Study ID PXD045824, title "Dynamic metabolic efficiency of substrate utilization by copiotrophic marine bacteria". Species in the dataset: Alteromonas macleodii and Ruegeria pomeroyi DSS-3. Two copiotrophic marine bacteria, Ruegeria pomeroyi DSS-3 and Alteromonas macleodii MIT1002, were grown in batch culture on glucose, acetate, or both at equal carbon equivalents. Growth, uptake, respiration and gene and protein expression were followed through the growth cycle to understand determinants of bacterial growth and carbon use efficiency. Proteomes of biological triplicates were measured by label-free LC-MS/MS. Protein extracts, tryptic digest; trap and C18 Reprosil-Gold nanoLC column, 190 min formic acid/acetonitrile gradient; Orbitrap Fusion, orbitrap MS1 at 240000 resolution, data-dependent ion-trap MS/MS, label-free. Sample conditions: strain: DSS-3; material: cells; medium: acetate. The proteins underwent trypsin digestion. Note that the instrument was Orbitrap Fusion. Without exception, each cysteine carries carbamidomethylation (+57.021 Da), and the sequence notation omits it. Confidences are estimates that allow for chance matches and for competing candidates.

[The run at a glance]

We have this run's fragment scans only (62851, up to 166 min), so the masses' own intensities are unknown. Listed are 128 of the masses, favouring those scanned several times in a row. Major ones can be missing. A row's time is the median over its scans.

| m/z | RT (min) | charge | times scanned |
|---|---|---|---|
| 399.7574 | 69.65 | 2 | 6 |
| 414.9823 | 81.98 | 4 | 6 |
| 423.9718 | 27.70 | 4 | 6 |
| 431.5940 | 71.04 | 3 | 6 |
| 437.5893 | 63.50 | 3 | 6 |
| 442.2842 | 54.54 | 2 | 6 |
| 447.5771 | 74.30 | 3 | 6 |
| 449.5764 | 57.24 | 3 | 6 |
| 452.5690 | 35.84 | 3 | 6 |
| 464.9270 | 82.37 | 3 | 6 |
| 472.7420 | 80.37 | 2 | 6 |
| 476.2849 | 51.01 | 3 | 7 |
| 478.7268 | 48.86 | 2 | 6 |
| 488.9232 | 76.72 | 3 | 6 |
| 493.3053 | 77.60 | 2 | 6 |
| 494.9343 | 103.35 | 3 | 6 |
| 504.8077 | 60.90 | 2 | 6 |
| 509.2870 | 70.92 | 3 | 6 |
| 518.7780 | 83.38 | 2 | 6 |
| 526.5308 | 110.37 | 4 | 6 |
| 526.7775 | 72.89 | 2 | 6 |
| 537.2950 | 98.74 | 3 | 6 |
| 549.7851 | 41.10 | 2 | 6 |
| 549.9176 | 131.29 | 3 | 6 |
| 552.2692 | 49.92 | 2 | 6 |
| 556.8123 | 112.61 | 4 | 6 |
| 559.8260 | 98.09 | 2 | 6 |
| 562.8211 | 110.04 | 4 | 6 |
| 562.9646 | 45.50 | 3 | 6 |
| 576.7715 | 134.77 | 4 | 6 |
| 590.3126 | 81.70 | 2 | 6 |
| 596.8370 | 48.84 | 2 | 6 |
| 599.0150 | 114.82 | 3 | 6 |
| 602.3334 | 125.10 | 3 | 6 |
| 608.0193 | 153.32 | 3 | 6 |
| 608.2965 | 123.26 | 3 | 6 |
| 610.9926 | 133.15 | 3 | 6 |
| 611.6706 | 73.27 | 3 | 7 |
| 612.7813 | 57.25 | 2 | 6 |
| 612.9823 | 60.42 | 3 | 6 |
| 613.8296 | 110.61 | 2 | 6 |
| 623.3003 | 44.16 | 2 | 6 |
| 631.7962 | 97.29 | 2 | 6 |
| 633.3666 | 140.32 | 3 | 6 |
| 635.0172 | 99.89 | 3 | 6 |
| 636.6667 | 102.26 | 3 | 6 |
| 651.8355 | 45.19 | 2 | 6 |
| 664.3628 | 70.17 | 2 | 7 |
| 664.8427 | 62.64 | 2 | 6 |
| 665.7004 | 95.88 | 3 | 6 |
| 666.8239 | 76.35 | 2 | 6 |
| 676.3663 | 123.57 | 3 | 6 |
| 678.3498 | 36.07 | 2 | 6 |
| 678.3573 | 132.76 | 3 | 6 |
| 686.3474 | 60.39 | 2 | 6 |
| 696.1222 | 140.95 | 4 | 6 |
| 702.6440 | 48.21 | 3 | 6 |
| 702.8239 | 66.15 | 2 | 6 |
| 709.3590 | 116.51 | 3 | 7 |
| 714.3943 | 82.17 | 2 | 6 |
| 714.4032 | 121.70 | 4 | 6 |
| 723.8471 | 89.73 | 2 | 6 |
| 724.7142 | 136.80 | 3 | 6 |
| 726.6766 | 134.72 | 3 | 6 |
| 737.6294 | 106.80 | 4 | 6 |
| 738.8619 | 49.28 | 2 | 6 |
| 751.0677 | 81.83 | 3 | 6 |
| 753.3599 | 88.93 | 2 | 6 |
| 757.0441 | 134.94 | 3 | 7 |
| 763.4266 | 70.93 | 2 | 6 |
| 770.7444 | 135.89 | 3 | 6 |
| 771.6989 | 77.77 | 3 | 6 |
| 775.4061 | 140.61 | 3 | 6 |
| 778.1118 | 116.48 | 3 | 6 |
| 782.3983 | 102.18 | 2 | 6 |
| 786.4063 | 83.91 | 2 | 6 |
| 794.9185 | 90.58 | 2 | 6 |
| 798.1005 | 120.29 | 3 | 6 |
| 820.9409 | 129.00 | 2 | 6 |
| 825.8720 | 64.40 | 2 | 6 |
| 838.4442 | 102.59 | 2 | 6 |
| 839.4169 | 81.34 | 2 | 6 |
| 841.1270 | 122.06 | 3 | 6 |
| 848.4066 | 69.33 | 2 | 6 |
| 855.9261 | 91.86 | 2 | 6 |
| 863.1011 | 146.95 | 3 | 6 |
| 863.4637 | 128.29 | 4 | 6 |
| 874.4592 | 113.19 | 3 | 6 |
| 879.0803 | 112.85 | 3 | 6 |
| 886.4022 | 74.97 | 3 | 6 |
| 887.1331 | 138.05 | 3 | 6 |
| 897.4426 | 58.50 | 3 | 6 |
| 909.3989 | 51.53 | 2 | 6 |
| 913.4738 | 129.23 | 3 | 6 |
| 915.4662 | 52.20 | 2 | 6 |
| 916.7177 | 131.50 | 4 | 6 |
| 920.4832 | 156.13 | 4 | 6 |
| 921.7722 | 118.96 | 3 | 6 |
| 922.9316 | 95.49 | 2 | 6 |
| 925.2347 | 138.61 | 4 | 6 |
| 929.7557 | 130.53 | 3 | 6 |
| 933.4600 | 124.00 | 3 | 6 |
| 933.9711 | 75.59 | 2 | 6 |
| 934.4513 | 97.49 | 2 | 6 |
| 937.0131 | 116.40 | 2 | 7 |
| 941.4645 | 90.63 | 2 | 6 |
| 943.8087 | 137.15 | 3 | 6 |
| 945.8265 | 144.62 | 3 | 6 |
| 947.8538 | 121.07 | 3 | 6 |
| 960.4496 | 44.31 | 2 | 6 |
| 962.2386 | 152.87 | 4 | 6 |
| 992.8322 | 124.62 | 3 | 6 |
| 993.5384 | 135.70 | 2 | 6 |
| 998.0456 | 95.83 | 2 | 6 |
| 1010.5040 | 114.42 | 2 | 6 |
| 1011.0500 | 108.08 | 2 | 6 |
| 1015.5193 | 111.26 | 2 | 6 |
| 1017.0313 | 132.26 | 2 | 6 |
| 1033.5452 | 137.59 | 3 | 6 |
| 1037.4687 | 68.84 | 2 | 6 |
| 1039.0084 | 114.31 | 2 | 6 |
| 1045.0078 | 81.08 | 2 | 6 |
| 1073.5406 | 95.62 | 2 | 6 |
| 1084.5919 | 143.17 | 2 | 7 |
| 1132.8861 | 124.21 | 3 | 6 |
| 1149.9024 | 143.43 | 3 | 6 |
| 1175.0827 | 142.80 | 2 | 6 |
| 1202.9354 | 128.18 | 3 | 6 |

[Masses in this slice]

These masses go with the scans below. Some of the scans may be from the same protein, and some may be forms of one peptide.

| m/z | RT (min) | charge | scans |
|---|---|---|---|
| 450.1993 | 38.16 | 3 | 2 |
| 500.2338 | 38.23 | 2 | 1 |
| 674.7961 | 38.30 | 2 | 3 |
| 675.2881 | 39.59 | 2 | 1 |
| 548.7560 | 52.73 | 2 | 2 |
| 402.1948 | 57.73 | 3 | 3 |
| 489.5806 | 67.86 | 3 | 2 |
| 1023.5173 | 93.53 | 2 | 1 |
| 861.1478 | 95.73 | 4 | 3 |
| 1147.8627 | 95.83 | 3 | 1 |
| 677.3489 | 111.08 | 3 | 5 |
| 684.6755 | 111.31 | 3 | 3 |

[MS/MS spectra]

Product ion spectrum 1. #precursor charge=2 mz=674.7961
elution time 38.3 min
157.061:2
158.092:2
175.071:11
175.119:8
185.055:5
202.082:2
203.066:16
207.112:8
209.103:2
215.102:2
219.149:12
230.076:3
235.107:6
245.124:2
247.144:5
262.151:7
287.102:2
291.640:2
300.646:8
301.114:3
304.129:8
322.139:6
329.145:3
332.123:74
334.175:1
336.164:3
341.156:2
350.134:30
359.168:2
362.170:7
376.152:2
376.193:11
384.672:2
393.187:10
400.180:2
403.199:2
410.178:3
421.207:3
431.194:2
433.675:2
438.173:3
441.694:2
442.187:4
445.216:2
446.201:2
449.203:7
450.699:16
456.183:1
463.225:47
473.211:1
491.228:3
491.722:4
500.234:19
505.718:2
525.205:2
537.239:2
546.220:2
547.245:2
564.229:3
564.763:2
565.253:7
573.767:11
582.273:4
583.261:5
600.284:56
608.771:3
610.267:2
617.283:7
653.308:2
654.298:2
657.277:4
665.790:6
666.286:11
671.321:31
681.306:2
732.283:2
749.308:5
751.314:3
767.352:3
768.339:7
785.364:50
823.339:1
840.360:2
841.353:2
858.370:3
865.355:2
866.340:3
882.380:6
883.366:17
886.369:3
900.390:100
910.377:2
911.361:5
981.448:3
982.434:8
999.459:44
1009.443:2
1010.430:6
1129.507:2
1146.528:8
ID: DSFVDNAHSNSR
Posterior probability: 99%
Other contenders: none found
Protein: Porin domain-containing protein (SPO2290, Q5LR41)
Peak identities:
- 158.092: y1-NH3
- 175.071: a2
- 175.119: y1
- 185.055: b2-H2O
- 202.082: SN internal
- 203.066: b2
- 207.112: SF-CO internal
- 209.103: AH internal
- 215.102: VD internal
- 219.149: FV-CO internal
- 230.076: DN internal
- 235.107: SF internal
- 245.124: y2-NH3
- 247.144: FV internal
- 262.151: y2
- 301.114: DNA internal
- 322.139: a3
- 329.145: VDN internal
- 332.123: b3-H2O
- 334.175: SFV internal
- 336.164: y6++
- 350.134: b3
- 359.168: y3-NH3
- 362.170: FVD internal
- 376.193: y3
- 384.672: y7-NH3++
- 393.187: y7++
- 400.180: VDNA internal
- 410.178: NAHS internal
- 421.207: a4
- 431.194: b4-H2O
- 438.173: DNAH internal
- 441.694: y8-H2O++
- 442.187: y8-NH3++
- 445.216: y4-H2O
- 446.201: y4-NH3
- 449.203: b4
- 450.699: y8++
- 463.225: y4
- 491.228: y9-H2O++
- 491.722: y9-NH3++
- 500.234: y9++
- 546.220: b5-H2O
- 564.229: b5
- 564.763: y10-H2O++
- 565.253: y10-NH3++
- 573.767: y10++
- 582.273: y5-H2O
- 583.261: y5-NH3
- 600.284: y5
- 608.771: y11-NH3++
- 617.283: y11++
- 653.308: y6-H2O
- 654.298: y6-NH3
- 665.790: parent-H2O++
- 666.286: parent-NH3++
- 671.321: y6
- 732.283: b7-NH3
- 749.308: b7
- 767.352: y7-H2O
- 768.339: y7-NH3
- 785.364: y7
- 858.370: a8
- 882.380: y8-H2O
- 883.366: y8-NH3
- 886.369: b8
- 900.390: y8
- 981.448: y9-H2O
- 982.434: y9-NH3
- 999.459: y9
- 1129.507: y10-NH3
- 1146.528: y10

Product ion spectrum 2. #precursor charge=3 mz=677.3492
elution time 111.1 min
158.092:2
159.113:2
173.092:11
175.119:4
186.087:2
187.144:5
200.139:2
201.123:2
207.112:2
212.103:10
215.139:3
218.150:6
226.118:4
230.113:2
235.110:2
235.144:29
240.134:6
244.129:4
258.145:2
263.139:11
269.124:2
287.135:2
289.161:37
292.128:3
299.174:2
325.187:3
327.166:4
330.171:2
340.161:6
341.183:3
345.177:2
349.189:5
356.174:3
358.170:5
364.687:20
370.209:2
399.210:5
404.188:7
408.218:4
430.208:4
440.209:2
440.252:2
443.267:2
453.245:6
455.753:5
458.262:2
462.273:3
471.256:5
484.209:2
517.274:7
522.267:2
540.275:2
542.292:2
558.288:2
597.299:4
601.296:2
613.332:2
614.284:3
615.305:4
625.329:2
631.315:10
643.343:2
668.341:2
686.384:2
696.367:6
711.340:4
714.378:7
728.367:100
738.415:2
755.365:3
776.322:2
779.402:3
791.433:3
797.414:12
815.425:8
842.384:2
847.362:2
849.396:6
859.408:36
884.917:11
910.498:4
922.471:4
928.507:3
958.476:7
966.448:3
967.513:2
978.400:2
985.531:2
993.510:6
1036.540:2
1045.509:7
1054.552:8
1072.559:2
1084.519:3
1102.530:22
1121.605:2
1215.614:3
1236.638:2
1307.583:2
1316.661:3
ID: TAGGALSGVTIGSVMPNLDGGR
Posterior probability: 99%
Other contenders: none found
Protein: Porin domain-containing protein (SPO2290, Q5LR41)
Peak identities:
- 158.092: y1-NH3
- 173.092: b2
- 175.119: y1
- 186.087: AGG internal
- 187.144: TI-CO internal
- 201.123: LS internal
- 212.103: b3-H2O
- 215.139: TI internal
- 226.118: SGV-H2O internal
- 230.113: b3
- 240.134: LSG-H2O internal
- 244.129: SGV internal
- 258.145: LSG internal
- 269.124: b4-H2O
- 287.135: b4
- 289.161: y3
- 325.187: PNL internal
- 340.161: b5-H2O
- 345.177: SGVT internal
- 356.174: y7-NH3++
- 358.170: b5
- 364.687: y7++
- 404.188: y4
- 430.208: y8++
- 453.245: b6-H2O
- 471.256: b6
- 517.274: y5
- 540.275: b7-H2O
- 558.288: b7
- 597.299: b8-H2O
- 614.284: y6-NH3
- 615.305: b8
- 631.315: y6
- 686.384: a9
- 696.367: b9-H2O
- 711.340: y7-NH3
- 714.378: b9
- 728.367: y7
- 797.414: b10-H2O
- 815.425: b10
- 842.384: y8-NH3
- 859.408: y8
- 910.498: b11-H2O
- 928.507: b11
- 958.476: y9
- 967.513: b12-H2O
- 985.531: b12
- 1045.509: y10
- 1054.552: b13-H2O
- 1072.559: b13
- 1084.519: y11-H2O
- 1102.530: y11
- 1215.614: y12
- 1316.661: y13

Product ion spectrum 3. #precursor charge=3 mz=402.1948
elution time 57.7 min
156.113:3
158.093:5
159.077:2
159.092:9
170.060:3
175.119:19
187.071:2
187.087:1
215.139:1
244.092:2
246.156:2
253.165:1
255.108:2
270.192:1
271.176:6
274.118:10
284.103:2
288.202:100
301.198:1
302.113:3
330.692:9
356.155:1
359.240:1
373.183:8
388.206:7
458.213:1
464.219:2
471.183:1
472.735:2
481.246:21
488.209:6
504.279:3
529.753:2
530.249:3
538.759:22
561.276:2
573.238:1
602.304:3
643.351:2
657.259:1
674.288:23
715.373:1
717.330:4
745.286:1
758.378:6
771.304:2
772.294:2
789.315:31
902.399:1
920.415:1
ID: GADWDRTDLR
Posterior probability: 99%
Other contenders: none found
Protein: Porin domain-containing protein (SPO2290, Q5LR41)
Peak identities:
- 158.093: y1-NH3
- 159.077: AD-CO internal
- 159.092: immonium W
- 175.119: y1
- 187.071: AD internal
- 244.092: b3
- 270.192: y2-H2O
- 271.176: y2-NH3
- 274.118: DW-CO internal
- 288.202: y2
- 302.113: DW internal
- 330.692: y5++
- 373.183: DRT internal
- 388.206: y6++
- 458.213: WDR internal
- 472.735: y7-NH3++
- 481.246: y7++
- 488.209: DRTD internal
- 504.279: y4
- 529.753: y8-H2O++
- 530.249: y8-NH3++
- 538.759: y8++
- 573.238: DWDR internal
- 643.351: y5-NH3
- 758.378: y6-NH3

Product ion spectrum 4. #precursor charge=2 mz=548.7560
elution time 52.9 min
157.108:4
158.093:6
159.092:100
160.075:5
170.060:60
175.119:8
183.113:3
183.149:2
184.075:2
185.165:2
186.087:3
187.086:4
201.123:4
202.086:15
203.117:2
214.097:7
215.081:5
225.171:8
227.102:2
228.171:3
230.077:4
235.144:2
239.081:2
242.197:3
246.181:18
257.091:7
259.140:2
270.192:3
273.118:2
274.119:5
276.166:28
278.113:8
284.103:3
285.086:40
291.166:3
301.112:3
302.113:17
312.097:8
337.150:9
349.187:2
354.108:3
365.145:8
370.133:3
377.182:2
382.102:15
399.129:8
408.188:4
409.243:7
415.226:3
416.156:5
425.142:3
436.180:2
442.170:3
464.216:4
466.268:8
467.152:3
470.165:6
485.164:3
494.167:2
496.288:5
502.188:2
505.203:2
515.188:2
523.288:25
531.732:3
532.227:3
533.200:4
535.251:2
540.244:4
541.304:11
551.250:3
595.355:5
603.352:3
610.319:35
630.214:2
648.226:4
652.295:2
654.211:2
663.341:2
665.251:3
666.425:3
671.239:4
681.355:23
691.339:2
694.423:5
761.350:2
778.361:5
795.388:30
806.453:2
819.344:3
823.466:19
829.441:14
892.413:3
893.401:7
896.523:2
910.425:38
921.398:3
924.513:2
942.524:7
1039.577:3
ID: WDNASGGYVK
Posterior probability: 99%
Other contenders: none found
Protein: Porin domain-containing protein (SPO2290, Q5LR41)
Peak identities:
- 158.093: NA-CO internal
- 159.092: immonium W
- 186.087: NA internal
- 228.171: y2-H2O
- 230.077: DN internal
- 246.181: y2
- 273.118: NAS internal
- 274.119: a2
- 278.113: GGY internal
- 284.103: b2-H2O
- 301.112: DNA internal
- 302.113: b2
- 365.145: SGGY internal
- 377.182: GGYV internal
- 399.129: b3-NH3
- 409.243: y3
- 416.156: b3
- 466.268: y4
- 470.165: b4-NH3
- 523.288: y5
- 540.244: parent-NH3++
- 610.319: y6
- 663.341: y7-H2O
- 671.239: b7-NH3
- 681.355: y7
- 892.413: y9-H2O
- 893.401: y9-NH3
- 910.425: y9

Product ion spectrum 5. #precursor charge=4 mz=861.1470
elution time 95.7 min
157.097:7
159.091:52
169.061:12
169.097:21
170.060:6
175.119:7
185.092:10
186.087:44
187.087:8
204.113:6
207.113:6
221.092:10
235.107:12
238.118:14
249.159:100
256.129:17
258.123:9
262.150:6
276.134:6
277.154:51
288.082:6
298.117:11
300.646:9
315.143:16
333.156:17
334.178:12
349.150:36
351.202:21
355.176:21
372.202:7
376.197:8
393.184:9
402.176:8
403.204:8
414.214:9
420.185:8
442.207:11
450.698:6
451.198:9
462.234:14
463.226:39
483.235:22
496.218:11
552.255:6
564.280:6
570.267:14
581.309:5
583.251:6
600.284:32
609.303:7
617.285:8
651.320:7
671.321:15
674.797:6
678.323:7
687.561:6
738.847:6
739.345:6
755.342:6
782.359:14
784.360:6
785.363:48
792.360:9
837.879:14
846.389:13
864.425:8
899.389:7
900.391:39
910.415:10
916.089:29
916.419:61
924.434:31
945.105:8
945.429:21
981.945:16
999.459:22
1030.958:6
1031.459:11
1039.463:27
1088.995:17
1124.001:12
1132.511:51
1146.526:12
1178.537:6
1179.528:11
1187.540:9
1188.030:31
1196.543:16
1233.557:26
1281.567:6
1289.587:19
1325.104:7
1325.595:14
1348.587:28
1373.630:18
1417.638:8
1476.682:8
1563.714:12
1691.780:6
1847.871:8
Against scan 1, the neutral mass is about 2092.98 Da heavier. The peaks in common include scan 1's y6, y7, y7++, y8, y8++, y9, y10 and y11++.
ID: IYGQFSPAWQSVDDGVQSKDSFVDNAHSNSR
Posterior probability: 99%
Other contenders: none found
Protein: Porin domain-containing protein (SPO2290, Q5LR41)
Peak identities:
- 157.097: GV internal
- 159.091: immonium W
- 169.097: PA internal
- 175.119: y1
- 185.092: SP internal
- 186.087: GQ internal
- 207.113: FS-CO internal
- 221.092: YG internal
- 235.107: FS internal
- 238.118: SPA-H2O internal
- 249.159: a2
- 256.129: SPA internal
- 258.123: AW internal
- 262.150: y2
- 276.134: QF internal
- 277.154: b2
- 288.082: DDG internal
- 300.646: y5++
- 315.143: WQ internal
- 333.156: GQF internal
- 334.178: b3
- 349.150: YGQ internal
- 355.176: PAW internal
- 376.197: y3
- 393.184: y7++
- 402.176: WQS internal
- 420.185: GQFS internal
- 442.207: SPAW internal
- 450.698: y8++
- 462.234: b4
- 463.226: y4
- 483.235: PAWQ internal
- 496.218: YGQF internal
- 570.267: PAWQS internal
- 581.309: a5
- 600.284: y5
- 609.303: b5
- 617.285: y11++
- 671.321: y6
- 674.797: y12++
- 678.323: b6-H2O
- 738.847: y13++
- 739.345: y13++ 13C
- 755.342: y21+++
- 782.359: y14++
- 785.363: y7
- 837.879: y15-NH3++
- 846.389: y15++
- 864.425: b8
- 900.391: y8
- 916.089: y25+++
- 916.419: y25+++ 13C
- 924.434: y17++
- 945.105: y26+++
- 981.945: y18++
- 999.459: y9
- 1039.463: y19++
- 1088.995: y20++
- 1124.001: y21-NH3++
- 1132.511: y21++
- 1146.526: y10
- 1187.540: y22-H2O++
- 1188.030: y22-NH3++
- 1196.543: y22++
- 1233.557: y11
- 1289.587: y23++
- 1325.104: y24++
- 1325.595: y24++ 13C
- 1348.587: y12
- 1373.630: y25++
- 1476.682: y13
- 1563.714: y14
- 1691.780: y15
- 1847.871: y17

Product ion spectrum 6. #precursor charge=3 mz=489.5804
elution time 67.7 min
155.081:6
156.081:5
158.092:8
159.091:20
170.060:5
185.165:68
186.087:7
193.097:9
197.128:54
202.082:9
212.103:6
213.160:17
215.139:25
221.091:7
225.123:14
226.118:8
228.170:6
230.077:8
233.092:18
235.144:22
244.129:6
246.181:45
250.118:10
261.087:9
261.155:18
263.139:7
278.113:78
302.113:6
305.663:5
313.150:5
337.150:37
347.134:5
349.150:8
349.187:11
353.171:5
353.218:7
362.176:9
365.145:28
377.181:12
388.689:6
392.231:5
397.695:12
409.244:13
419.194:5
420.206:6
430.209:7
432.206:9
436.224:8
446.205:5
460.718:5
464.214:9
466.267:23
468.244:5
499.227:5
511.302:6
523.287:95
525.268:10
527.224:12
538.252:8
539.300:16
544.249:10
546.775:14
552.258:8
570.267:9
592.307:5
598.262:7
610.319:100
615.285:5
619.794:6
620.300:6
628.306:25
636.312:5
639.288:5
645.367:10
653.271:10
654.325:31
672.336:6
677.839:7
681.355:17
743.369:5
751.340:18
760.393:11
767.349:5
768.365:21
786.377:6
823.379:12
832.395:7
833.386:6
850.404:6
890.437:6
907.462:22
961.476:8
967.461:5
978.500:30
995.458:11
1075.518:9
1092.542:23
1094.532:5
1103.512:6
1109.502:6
Against scan 4, the neutral mass is about 370.22 Da heavier. Recurring here: scan 4's y2, y3, y4, y5, y6 and y7. Moved by the same mass: scan 4's b2 to 672.336 (b5 here), b3 to 786.377 (b6 here).
ID: ELKWDNASGGYVK
Posterior probability: 99%
Other contenders: none found
Protein: Porin domain-containing protein (SPO2290, Q5LR41)
Peak identities:
- 159.091: immonium W
- 202.082: SGG internal
- 215.139: a2
- 225.123: b2-H2O
- 228.170: y2-H2O
- 246.181: y2
- 278.113: GGY internal
- 305.663: y6++
- 353.218: b3-H2O
- 365.145: SGGY internal
- 377.181: GGYV internal
- 409.244: y3
- 420.206: b7-H2O++
- 430.209: KWD internal
- 464.214: b8-NH3++
- 466.267: y4
- 523.287: y5
- 539.300: b4-H2O
- 544.249: KWDN internal
- 592.307: y6-H2O
- 610.319: y6
- 654.325: b5-H2O
- 672.336: b5
- 681.355: y7
- 768.365: b6-H2O
- 786.377: b6

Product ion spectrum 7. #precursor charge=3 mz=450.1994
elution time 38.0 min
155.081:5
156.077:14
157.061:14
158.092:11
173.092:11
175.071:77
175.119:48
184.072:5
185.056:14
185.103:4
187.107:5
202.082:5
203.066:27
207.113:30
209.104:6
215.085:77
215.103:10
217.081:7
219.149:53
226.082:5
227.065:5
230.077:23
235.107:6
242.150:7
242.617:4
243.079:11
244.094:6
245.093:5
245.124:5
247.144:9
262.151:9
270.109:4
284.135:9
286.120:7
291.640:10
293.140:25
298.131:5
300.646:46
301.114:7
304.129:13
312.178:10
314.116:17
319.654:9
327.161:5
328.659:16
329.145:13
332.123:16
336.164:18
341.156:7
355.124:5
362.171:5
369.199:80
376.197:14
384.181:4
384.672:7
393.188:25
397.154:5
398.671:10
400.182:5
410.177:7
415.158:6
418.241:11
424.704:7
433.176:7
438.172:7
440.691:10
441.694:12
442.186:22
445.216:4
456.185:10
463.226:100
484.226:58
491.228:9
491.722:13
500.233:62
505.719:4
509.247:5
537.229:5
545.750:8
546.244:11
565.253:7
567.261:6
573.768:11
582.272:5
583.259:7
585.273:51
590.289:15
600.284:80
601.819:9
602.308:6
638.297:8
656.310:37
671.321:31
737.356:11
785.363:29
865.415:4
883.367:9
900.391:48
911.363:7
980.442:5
Same neutral mass as scan 1, at another charge and at about the same time. Recurring here: that scan's y5, y6, y6++, y7, y7++, y8, y9++ and y10++.
ID: DSFVDNAHSNSR
Posterior probability: 99%
Other contenders: none found
Protein: Porin domain-containing protein (SPO2290, Q5LR41)
Peak identities:
- 158.092: y1-NH3
- 175.071: a2
- 175.119: y1
- 184.072: SN-H2O internal
- 185.056: b2-H2O
- 187.107: VD-CO internal
- 202.082: SN internal
- 203.066: b2
- 207.113: SF-CO internal
- 209.104: AH internal
- 215.103: VD internal
- 219.149: FV-CO internal
- 230.077: DN internal
- 235.107: SF internal
- 245.124: y2-NH3
- 247.144: FV internal
- 262.151: y2
- 291.640: y5-H2O++
- 300.646: y5++
- 301.114: DNA internal
- 327.161: y6-H2O++
- 329.145: VDN internal
- 332.123: b3-H2O
- 336.164: y6++
- 362.171: FVD internal
- 376.197: y3
- 384.181: y7-H2O++
- 384.672: y7-NH3++
- 393.188: y7++
- 400.182: VDNA internal
- 410.177: NAHS internal
- 438.172: DNAH internal
- 441.694: y8-H2O++
- 442.186: y8-NH3++
- 445.216: y4-H2O
- 463.226: y4
- 491.228: y9-H2O++
- 491.722: y9-NH3++
- 500.233: y9++
- 565.253: y10-NH3++
- 573.768: y10++
- 582.272: y5-H2O
- 583.259: y5-NH3
- 600.284: y5
- 671.321: y6
- 785.363: y7
- 883.367: y8-NH3
- 900.391: y8

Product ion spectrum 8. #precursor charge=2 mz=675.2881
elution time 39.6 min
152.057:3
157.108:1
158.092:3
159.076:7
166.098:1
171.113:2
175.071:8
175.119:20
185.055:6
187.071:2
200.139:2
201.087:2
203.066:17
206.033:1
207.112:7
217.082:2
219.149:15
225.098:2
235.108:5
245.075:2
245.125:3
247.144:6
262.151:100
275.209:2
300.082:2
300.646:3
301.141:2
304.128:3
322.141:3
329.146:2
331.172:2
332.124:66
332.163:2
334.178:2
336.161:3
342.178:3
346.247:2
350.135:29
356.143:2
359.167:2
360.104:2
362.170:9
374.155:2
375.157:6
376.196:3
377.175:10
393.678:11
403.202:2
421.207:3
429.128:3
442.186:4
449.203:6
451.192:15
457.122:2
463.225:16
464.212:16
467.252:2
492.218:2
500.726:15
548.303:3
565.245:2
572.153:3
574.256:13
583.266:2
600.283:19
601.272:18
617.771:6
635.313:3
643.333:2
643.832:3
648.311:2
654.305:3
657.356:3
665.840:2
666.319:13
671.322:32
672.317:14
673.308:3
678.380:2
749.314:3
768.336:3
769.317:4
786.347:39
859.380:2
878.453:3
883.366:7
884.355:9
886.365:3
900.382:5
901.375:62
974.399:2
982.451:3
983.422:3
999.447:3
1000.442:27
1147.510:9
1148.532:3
Against scan 1, this peptide measures about 0.98 Da heavier. Shared peaks include scan 1's b2, b3, b4, b7, b8, y1 and y2. Shifted by that mass, divided by the ion's charge: scan 1's y3 to 377.175, y4 to 464.212, y5 to 601.272, y7 to 786.347, y7++ to 393.678.
ID: DSFVDNAHSN(+0.98)SR
Posterior probability: 60%
Other contenders: DSFVDN(+0.98)AHSNSR - 35%
Positional isomers that this scan does not fully resolve.
Protein: Porin domain-containing protein (SPO2290, Q5LR41)
Peak identities, assuming the first:
- 157.108: y1-H2O
- 158.092: y1-NH3
- 175.071: a2
- 175.119: y1
- 185.055: b2-H2O
- 203.066: b2
- 207.112: SF-CO internal
- 219.149: FV-CO internal
- 225.098: HS internal
- 235.108: SF internal
- 245.125: y2-NH3
- 247.144: FV internal
- 262.151: y2
- 322.141: a3
- 329.146: VDN internal
- 332.124: b3-H2O
- 334.178: SFV internal
- 350.135: b3
- 359.167: y3-H2O
- 362.170: FVD internal
- 377.175: y3
- 393.678: y7++
- 421.207: a4
- 442.186: y8-H2O++
- 449.203: b4
- 451.192: y8++
- 464.212: y4
- 500.726: y9++
- 574.256: y10++
- 601.272: y5
- 617.771: y11++
- 749.314: b7
- 768.336: y7-H2O
- 769.317: y7-NH3
- 786.347: y7
- 883.366: y8-H2O
- 884.355: y8-NH3
- 886.365: b8
- 901.375: y8
- 983.422: y9-NH3
- 1000.442: y9
- 1147.510: y10

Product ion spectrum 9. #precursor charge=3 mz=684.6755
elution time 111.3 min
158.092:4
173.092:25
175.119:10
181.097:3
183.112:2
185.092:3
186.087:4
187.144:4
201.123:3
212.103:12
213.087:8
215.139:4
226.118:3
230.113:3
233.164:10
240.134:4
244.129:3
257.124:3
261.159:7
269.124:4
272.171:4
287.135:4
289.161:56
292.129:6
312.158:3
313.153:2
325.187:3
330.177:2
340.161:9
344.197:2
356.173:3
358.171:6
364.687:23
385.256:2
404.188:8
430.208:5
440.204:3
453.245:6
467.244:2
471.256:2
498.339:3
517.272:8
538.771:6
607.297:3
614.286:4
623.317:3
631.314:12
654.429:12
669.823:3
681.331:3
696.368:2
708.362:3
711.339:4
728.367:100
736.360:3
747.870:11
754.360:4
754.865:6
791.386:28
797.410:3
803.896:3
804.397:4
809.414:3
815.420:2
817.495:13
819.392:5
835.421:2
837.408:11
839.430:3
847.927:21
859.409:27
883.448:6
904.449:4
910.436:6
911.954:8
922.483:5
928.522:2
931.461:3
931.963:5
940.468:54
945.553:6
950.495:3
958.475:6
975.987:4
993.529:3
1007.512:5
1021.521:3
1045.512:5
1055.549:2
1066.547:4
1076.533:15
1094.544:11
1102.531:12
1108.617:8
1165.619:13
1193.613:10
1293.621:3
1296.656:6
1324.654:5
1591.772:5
ID: unidentified

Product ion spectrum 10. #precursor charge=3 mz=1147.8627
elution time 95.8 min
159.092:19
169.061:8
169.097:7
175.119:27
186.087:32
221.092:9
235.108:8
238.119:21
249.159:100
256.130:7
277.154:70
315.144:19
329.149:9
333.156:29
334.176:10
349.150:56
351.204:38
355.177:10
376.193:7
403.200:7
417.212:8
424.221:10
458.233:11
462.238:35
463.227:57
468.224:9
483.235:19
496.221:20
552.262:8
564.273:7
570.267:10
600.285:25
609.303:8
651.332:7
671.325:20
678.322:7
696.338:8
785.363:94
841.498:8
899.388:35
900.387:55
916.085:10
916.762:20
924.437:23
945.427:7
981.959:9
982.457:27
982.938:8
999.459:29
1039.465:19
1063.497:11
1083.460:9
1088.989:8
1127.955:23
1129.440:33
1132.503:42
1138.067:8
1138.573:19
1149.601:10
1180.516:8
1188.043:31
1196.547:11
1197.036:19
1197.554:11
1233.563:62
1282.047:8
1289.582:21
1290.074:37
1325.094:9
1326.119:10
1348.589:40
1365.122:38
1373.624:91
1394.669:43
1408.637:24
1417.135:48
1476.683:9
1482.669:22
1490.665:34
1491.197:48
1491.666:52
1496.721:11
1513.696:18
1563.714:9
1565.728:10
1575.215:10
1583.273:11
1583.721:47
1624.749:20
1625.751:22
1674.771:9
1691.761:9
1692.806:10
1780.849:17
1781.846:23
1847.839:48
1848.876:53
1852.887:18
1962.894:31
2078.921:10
The same neutral mass as scan 5, at another charge and at about the same time. Recurring here: that scan's y18++, y19++, y20++, y21++, y22++, y23++, y24++ and y25++.
ID: IYGQFSPAWQSVDDGVQSKDSFVDNAHSNSR
Posterior probability: 99%
Other contenders: none found
Protein: Porin domain-containing protein (SPO2290, Q5LR41)
Peak identities:
- 159.092: immonium W
- 169.097: PA internal
- 175.119: y1
- 186.087: GQ internal
- 221.092: YG internal
- 235.108: FS internal
- 238.119: SPA-H2O internal
- 249.159: a2
- 256.130: SPA internal
- 277.154: b2
- 315.144: WQ internal
- 333.156: GQF internal
- 334.176: b3
- 349.150: YGQ internal
- 355.177: PAW internal
- 376.193: y3
- 403.200: FSPA internal
- 462.238: b4
- 463.227: y4
- 483.235: PAWQ internal
- 496.221: YGQF internal
- 570.267: PAWQS internal
- 600.285: y5
- 609.303: b5
- 671.325: y6
- 678.322: b6-H2O
- 696.338: b6
- 785.363: y7
- 900.387: y8
- 924.437: y17++
- 981.959: y18++
- 999.459: y9
- 1039.465: y19++
- 1088.989: y20++
- 1132.503: y21++
- 1188.043: y22-NH3++
- 1196.547: y22++
- 1233.563: y11
- 1289.582: y23++
- 1290.074: y23++ 13C
- 1325.094: y24++
- 1348.589: y12
- 1365.122: y25-NH3++
- 1373.624: y25++
- 1408.637: y26-NH3++
- 1417.135: y26++
- 1476.683: y13
- 1490.665: y27++
- 1563.714: y14
- 1674.771: y15-NH3
- 1691.761: y15
- 1847.839: y17
- 1962.894: y18

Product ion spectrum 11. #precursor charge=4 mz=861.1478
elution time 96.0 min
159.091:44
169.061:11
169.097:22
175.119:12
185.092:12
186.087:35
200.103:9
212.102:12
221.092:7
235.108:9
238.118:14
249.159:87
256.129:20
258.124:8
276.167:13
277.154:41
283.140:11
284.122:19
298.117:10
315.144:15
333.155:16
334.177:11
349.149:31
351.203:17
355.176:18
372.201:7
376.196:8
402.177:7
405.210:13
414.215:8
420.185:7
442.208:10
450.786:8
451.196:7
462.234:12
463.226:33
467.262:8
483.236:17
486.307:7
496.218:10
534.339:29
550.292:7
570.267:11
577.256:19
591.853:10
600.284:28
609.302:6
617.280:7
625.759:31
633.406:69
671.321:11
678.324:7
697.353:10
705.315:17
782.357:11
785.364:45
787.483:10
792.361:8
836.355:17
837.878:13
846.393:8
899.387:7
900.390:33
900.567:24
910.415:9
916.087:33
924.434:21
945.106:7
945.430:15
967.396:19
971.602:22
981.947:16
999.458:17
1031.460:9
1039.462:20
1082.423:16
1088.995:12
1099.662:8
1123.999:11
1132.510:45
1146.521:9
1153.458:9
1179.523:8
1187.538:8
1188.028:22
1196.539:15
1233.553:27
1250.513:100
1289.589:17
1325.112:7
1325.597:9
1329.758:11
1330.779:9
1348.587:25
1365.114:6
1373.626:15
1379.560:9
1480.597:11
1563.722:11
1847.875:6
Same precursor as scan 5 and at about the same time. Recurring here: scan 5's y18++, y19++, y20++, y21++, y22++, y23++, y25++ and y25+++.
ID: IYGQFSPAWQSVDDGVQSKDSFVDNAHSNSR
Posterior probability: 99%
Other contenders: none found
Protein: Porin domain-containing protein (SPO2290, Q5LR41)
Peak identities:
- 159.091: immonium W
- 169.097: PA internal
- 175.119: y1
- 185.092: SP internal
- 186.087: GQ internal
- 221.092: YG internal
- 235.108: FS internal
- 238.118: SPA-H2O internal
- 249.159: a2
- 256.129: SPA internal
- 258.124: AW internal
- 277.154: b2
- 315.144: WQ internal
- 333.155: GQF internal
- 334.177: b3
- 349.149: YGQ internal
- 355.176: PAW internal
- 376.196: y3
- 402.177: WQS internal
- 420.185: GQFS internal
- 442.208: SPAW internal
- 462.234: b4
- 463.226: y4
- 483.236: PAWQ internal
- 496.218: YGQF internal
- 570.267: PAWQS internal
- 600.284: y5
- 609.302: b5
- 617.280: y11++
- 671.321: y6
- 678.324: b6-H2O
- 782.357: y14++
- 785.364: y7
- 837.878: y15-NH3++
- 846.393: y15++
- 900.390: y8
- 916.087: y25+++
- 924.434: y17++
- 981.947: y18++
- 999.458: y9
- 1039.462: y19++
- 1088.995: y20++
- 1123.999: y21-NH3++
- 1132.510: y21++
- 1146.521: y10
- 1187.538: y22-H2O++
- 1188.028: y22-NH3++
- 1196.539: y22++
- 1233.553: y11
- 1289.589: y23++
- 1348.587: y12
- 1365.114: y25-NH3++
- 1373.626: y25++
- 1563.722: y14
- 1847.875: y17
Likely co-fragmented peptide: VLLHAVPGLAQTEPADMMQGDETR [z=3] - y2 276.167, y3 405.210, b5 534.339, y5 577.256, b6 633.406, y6 705.315, b8 787.483, y7 836.355, b9 900.567, y8 967.396, b10 971.602, y9 1082.423, b11 1099.662, y10 1153.458, y11 1250.513, b13 1329.758, y12 1379.560, y13 1480.597

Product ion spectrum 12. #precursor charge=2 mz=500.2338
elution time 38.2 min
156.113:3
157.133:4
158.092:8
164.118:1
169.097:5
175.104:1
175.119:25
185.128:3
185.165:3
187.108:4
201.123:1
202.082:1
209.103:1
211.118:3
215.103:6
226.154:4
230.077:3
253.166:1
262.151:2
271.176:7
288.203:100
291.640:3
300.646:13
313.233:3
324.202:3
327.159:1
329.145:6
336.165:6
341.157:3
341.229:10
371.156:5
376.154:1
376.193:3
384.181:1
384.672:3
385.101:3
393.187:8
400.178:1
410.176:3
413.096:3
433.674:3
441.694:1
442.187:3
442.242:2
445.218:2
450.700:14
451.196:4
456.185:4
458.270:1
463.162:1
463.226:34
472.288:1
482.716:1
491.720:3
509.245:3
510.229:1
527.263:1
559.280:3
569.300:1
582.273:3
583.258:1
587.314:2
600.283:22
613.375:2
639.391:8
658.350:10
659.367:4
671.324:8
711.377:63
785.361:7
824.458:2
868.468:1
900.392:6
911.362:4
Against scan 7, this peptide measures about 349.12 Da lighter. The peaks in common include scan 7's y4, y5, y5++, y6, y6++, y7, y7++ and y8.
ID: VDNAHSNSR
Posterior probability: 99%
Other contenders: none found
Protein: Porin domain-containing protein (SPO2290, Q5LR41)
Peak identities:
- 158.092: y1-NH3
- 175.119: y1
- 187.108: a2
- 215.103: b2
- 262.151: y2
- 291.640: y5-H2O++
- 300.646: y5++
- 327.159: y6-H2O++
- 329.145: b3
- 336.165: y6++
- 376.193: y3
- 384.181: y7-H2O++
- 384.672: y7-NH3++
- 393.187: y7++
- 400.178: b4
- 410.176: NAHS internal
- 441.694: y8-H2O++
- 442.187: y8-NH3++
- 445.218: y4-H2O
- 450.700: y8++
- 463.226: y4
- 491.720: parent-NH3++
- 582.273: y5-H2O
- 583.258: y5-NH3
- 600.283: y5
- 671.324: y6
- 785.361: y7
- 900.392: y8

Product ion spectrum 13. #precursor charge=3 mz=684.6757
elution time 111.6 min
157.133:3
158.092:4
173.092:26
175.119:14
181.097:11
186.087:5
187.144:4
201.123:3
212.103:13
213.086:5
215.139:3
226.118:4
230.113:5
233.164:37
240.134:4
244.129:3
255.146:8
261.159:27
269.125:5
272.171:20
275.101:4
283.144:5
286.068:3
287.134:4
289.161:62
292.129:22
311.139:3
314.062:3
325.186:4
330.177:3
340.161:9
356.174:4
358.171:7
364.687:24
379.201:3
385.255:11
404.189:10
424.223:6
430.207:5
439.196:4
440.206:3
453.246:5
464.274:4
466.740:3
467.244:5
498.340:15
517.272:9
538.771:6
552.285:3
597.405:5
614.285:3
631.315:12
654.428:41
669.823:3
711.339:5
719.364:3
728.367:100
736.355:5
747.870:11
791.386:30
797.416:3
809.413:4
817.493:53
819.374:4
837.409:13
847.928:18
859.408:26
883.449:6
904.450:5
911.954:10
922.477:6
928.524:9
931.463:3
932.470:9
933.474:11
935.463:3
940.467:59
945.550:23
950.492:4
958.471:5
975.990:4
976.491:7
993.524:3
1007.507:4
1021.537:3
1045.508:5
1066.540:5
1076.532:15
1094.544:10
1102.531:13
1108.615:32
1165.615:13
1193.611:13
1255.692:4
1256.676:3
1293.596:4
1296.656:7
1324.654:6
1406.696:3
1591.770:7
ID: no confident match

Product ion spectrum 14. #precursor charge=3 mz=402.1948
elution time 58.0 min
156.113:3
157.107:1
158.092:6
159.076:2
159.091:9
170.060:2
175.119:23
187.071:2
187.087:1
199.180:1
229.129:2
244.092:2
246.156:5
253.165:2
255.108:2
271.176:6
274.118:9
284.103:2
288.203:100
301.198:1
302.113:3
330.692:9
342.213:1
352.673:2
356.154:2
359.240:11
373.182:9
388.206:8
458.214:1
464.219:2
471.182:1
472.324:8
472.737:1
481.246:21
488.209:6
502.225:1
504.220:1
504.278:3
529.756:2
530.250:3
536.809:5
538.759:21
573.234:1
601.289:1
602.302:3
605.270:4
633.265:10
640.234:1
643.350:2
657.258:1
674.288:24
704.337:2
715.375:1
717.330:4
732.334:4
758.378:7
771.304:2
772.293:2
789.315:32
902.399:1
Same precursor as scan 3 and at about the same time. Shared peaks include that scan's b3, y1, y2, y4, y5++, y6++, y7++ and y8++.
ID: GADWDRTDLR
Posterior probability: 99%
Other contenders: none found
Protein: Porin domain-containing protein (SPO2290, Q5LR41)
Peak identities:
- 157.107: y1-H2O
- 158.092: y1-NH3
- 159.076: AD-CO internal
- 159.091: immonium W
- 175.119: y1
- 187.071: AD internal
- 244.092: b3
- 271.176: y2-NH3
- 274.118: DW-CO internal
- 288.203: y2
- 302.113: DW internal
- 330.692: y5++
- 373.182: DRT internal
- 388.206: y6++
- 458.214: WDR internal
- 472.737: y7-NH3++
- 481.246: y7++
- 488.209: DRTD internal
- 504.278: y4
- 529.756: y8-H2O++
- 530.250: y8-NH3++
- 538.759: y8++
- 643.350: y5-NH3
- 758.378: y6-NH3

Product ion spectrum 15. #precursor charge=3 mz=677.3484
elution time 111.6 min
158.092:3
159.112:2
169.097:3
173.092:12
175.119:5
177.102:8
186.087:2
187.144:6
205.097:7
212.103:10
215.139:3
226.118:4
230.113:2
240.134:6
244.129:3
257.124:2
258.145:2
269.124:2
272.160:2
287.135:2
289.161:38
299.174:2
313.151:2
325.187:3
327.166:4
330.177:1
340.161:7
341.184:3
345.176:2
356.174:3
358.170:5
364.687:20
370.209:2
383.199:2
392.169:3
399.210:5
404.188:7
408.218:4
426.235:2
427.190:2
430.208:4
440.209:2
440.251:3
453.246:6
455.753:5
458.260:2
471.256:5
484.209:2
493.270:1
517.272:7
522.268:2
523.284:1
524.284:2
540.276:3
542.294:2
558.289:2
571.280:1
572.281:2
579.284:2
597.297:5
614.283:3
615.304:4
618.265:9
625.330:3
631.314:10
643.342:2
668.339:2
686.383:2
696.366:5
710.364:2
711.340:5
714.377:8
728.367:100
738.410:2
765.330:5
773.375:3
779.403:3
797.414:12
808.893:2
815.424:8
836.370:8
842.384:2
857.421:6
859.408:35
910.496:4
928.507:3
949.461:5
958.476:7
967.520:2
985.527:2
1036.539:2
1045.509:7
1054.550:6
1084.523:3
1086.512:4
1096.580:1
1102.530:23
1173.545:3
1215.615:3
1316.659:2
Same precursor as scan 2. The peaks in common include that scan's y7++, y8, y8++, y9, y10, y11, y12 and y13.
ID: TAGGALSGVTIGSVMPNLDGGR
Posterior probability: 99%
Other contenders: none found
Protein: Porin domain-containing protein (SPO2290, Q5LR41)
Peak identities:
- 158.092: y1-NH3
- 173.092: b2
- 175.119: y1
- 186.087: AGG internal
- 187.144: TI-CO internal
- 212.103: b3-H2O
- 215.139: TI internal
- 226.118: SGV-H2O internal
- 230.113: b3
- 240.134: LSG-H2O internal
- 244.129: SGV internal
- 257.124: AGGA internal
- 258.145: LSG internal
- 269.124: b4-H2O
- 272.160: ALS internal
- 287.135: b4
- 289.161: y3
- 325.187: PNL internal
- 330.177: a5
- 340.161: b5-H2O
- 345.176: SGVT internal
- 356.174: y7-NH3++
- 358.170: b5
- 364.687: y7++
- 404.188: y4
- 430.208: y8++
- 453.246: b6-H2O
- 471.256: b6
- 517.272: y5
- 540.276: b7-H2O
- 558.289: b7
- 597.297: b8-H2O
- 614.283: y6-NH3
- 615.304: b8
- 631.314: y6
- 686.383: a9
- 696.366: b9-H2O
- 711.340: y7-NH3
- 714.377: b9
- 728.367: y7
- 797.414: b10-H2O
- 815.424: b10
- 842.384: y8-NH3
- 859.408: y8
- 910.496: b11-H2O
- 928.507: b11
- 958.476: y9
- 967.520: b12-H2O
- 985.527: b12
- 1045.509: y10
- 1054.550: b13-H2O
- 1084.523: y11-H2O
- 1102.530: y11
- 1215.615: y12
- 1316.659: y13

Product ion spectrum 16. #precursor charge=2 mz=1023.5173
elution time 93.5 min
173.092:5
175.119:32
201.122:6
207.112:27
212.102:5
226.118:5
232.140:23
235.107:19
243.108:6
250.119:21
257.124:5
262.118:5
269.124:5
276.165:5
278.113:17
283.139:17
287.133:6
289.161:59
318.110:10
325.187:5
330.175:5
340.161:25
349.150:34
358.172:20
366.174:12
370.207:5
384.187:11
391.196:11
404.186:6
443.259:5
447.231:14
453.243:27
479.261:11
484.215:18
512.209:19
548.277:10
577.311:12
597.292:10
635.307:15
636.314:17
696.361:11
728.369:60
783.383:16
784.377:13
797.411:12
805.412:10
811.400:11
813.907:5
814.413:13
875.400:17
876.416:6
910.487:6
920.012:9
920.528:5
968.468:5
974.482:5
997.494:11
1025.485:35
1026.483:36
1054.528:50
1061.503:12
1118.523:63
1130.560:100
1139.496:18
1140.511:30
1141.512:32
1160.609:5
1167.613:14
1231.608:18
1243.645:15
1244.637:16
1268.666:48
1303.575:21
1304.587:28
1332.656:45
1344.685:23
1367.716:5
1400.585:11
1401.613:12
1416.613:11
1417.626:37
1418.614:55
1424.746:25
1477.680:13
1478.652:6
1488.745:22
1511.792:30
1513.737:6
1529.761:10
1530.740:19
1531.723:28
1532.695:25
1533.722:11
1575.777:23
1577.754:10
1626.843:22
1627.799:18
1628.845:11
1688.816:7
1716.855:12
Compared with scan 2, the neutral mass is about 15.99 Da heavier. Recurring here: that scan's b2, b4, b5, y1, y3, y4 and y7. Shifted by that mass: that scan's y8 to 875.400, y10 to 1061.503, y11 to 1118.523, y12 to 1231.608, y13 to 1332.656.
ID: TAGGALSGVTIGSVM(+15.99)PNLDGGR
Posterior probability: 99%
Other contenders: none found
Protein: Porin domain-containing protein (SPO2290, Q5LR41)
Peak identities:
- 173.092: b2
- 175.119: y1
- 212.102: b3-H2O
- 232.140: y2
- 257.124: AGGA internal
- 269.124: b4-H2O
- 287.133: b4
- 289.161: y3
- 325.187: PNL internal
- 330.175: a5
- 340.161: b5-H2O
- 358.172: b5
- 404.186: y4
- 453.243: b6-H2O
- 597.292: b8-H2O
- 696.361: b9-H2O
- 728.369: y7
- 797.411: b10-H2O
- 811.400: y8-CH4SO
- 875.400: y8
- 1054.528: y11-CH4SO
- 1061.503: y10
- 1118.523: y11
- 1167.613: y12-CH4SO
- 1231.608: y12
- 1268.666: y13-CH4SO
- 1332.656: y13
- 1424.746: y15-CH4SO
- 1488.745: y15
- 1529.761: b17
- 1575.777: y16
Likely co-fragmented peptide: MADTPGQTLPQQAEGLMTR [z=2] - y2 276.165, b3 318.110, y5 577.311, y10 1130.560, y11 1243.645, y12 1344.685

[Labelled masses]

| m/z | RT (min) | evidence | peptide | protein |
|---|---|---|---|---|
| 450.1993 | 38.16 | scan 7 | DSFVDNAHSNSR | Porin domain-containing protein (Q5LR41) |
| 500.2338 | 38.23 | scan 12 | VDNAHSNSR | Porin domain-containing protein (Q5LR41) |
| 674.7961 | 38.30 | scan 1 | DSFVDNAHSNSR | Porin domain-containing protein (Q5LR41) |
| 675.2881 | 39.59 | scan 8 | DSFVDNAHSN(+0.98)SR (site uncertain) | Porin domain-containing protein (Q5LR41) |
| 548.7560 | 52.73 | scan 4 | WDNASGGYVK | Porin domain-containing protein (Q5LR41) |
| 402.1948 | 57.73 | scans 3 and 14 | GADWDRTDLR | Porin domain-containing protein (Q5LR41) |
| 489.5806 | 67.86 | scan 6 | ELKWDNASGGYVK | Porin domain-containing protein (Q5LR41) |
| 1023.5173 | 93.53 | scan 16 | TAGGALSGVTIGSVM(+15.99)PNLDGGR | Porin domain-containing protein (Q5LR41) |
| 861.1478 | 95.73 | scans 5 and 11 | IYGQFSPAWQSVDDGVQSKDSFVDNAHSNSR | Porin domain-containing protein (Q5LR41) |
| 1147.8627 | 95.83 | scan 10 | IYGQFSPAWQSVDDGVQSKDSFVDNAHSNSR | Porin domain-containing protein (Q5LR41) |
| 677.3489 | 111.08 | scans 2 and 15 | TAGGALSGVTIGSVMPNLDGGR | Porin domain-containing protein (Q5LR41) |
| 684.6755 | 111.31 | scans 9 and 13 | unknown | - |

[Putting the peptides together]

- Scans 1, 2, 3, 4, 5, 6, 7, 8, 10, 11, 12, 14, 15 and 16: 7 peptides of Porin domain-containing protein (SPO2290, Q5LR41). These scans cover residues 25-68, 106-115 and 168-189 of its 368 residues.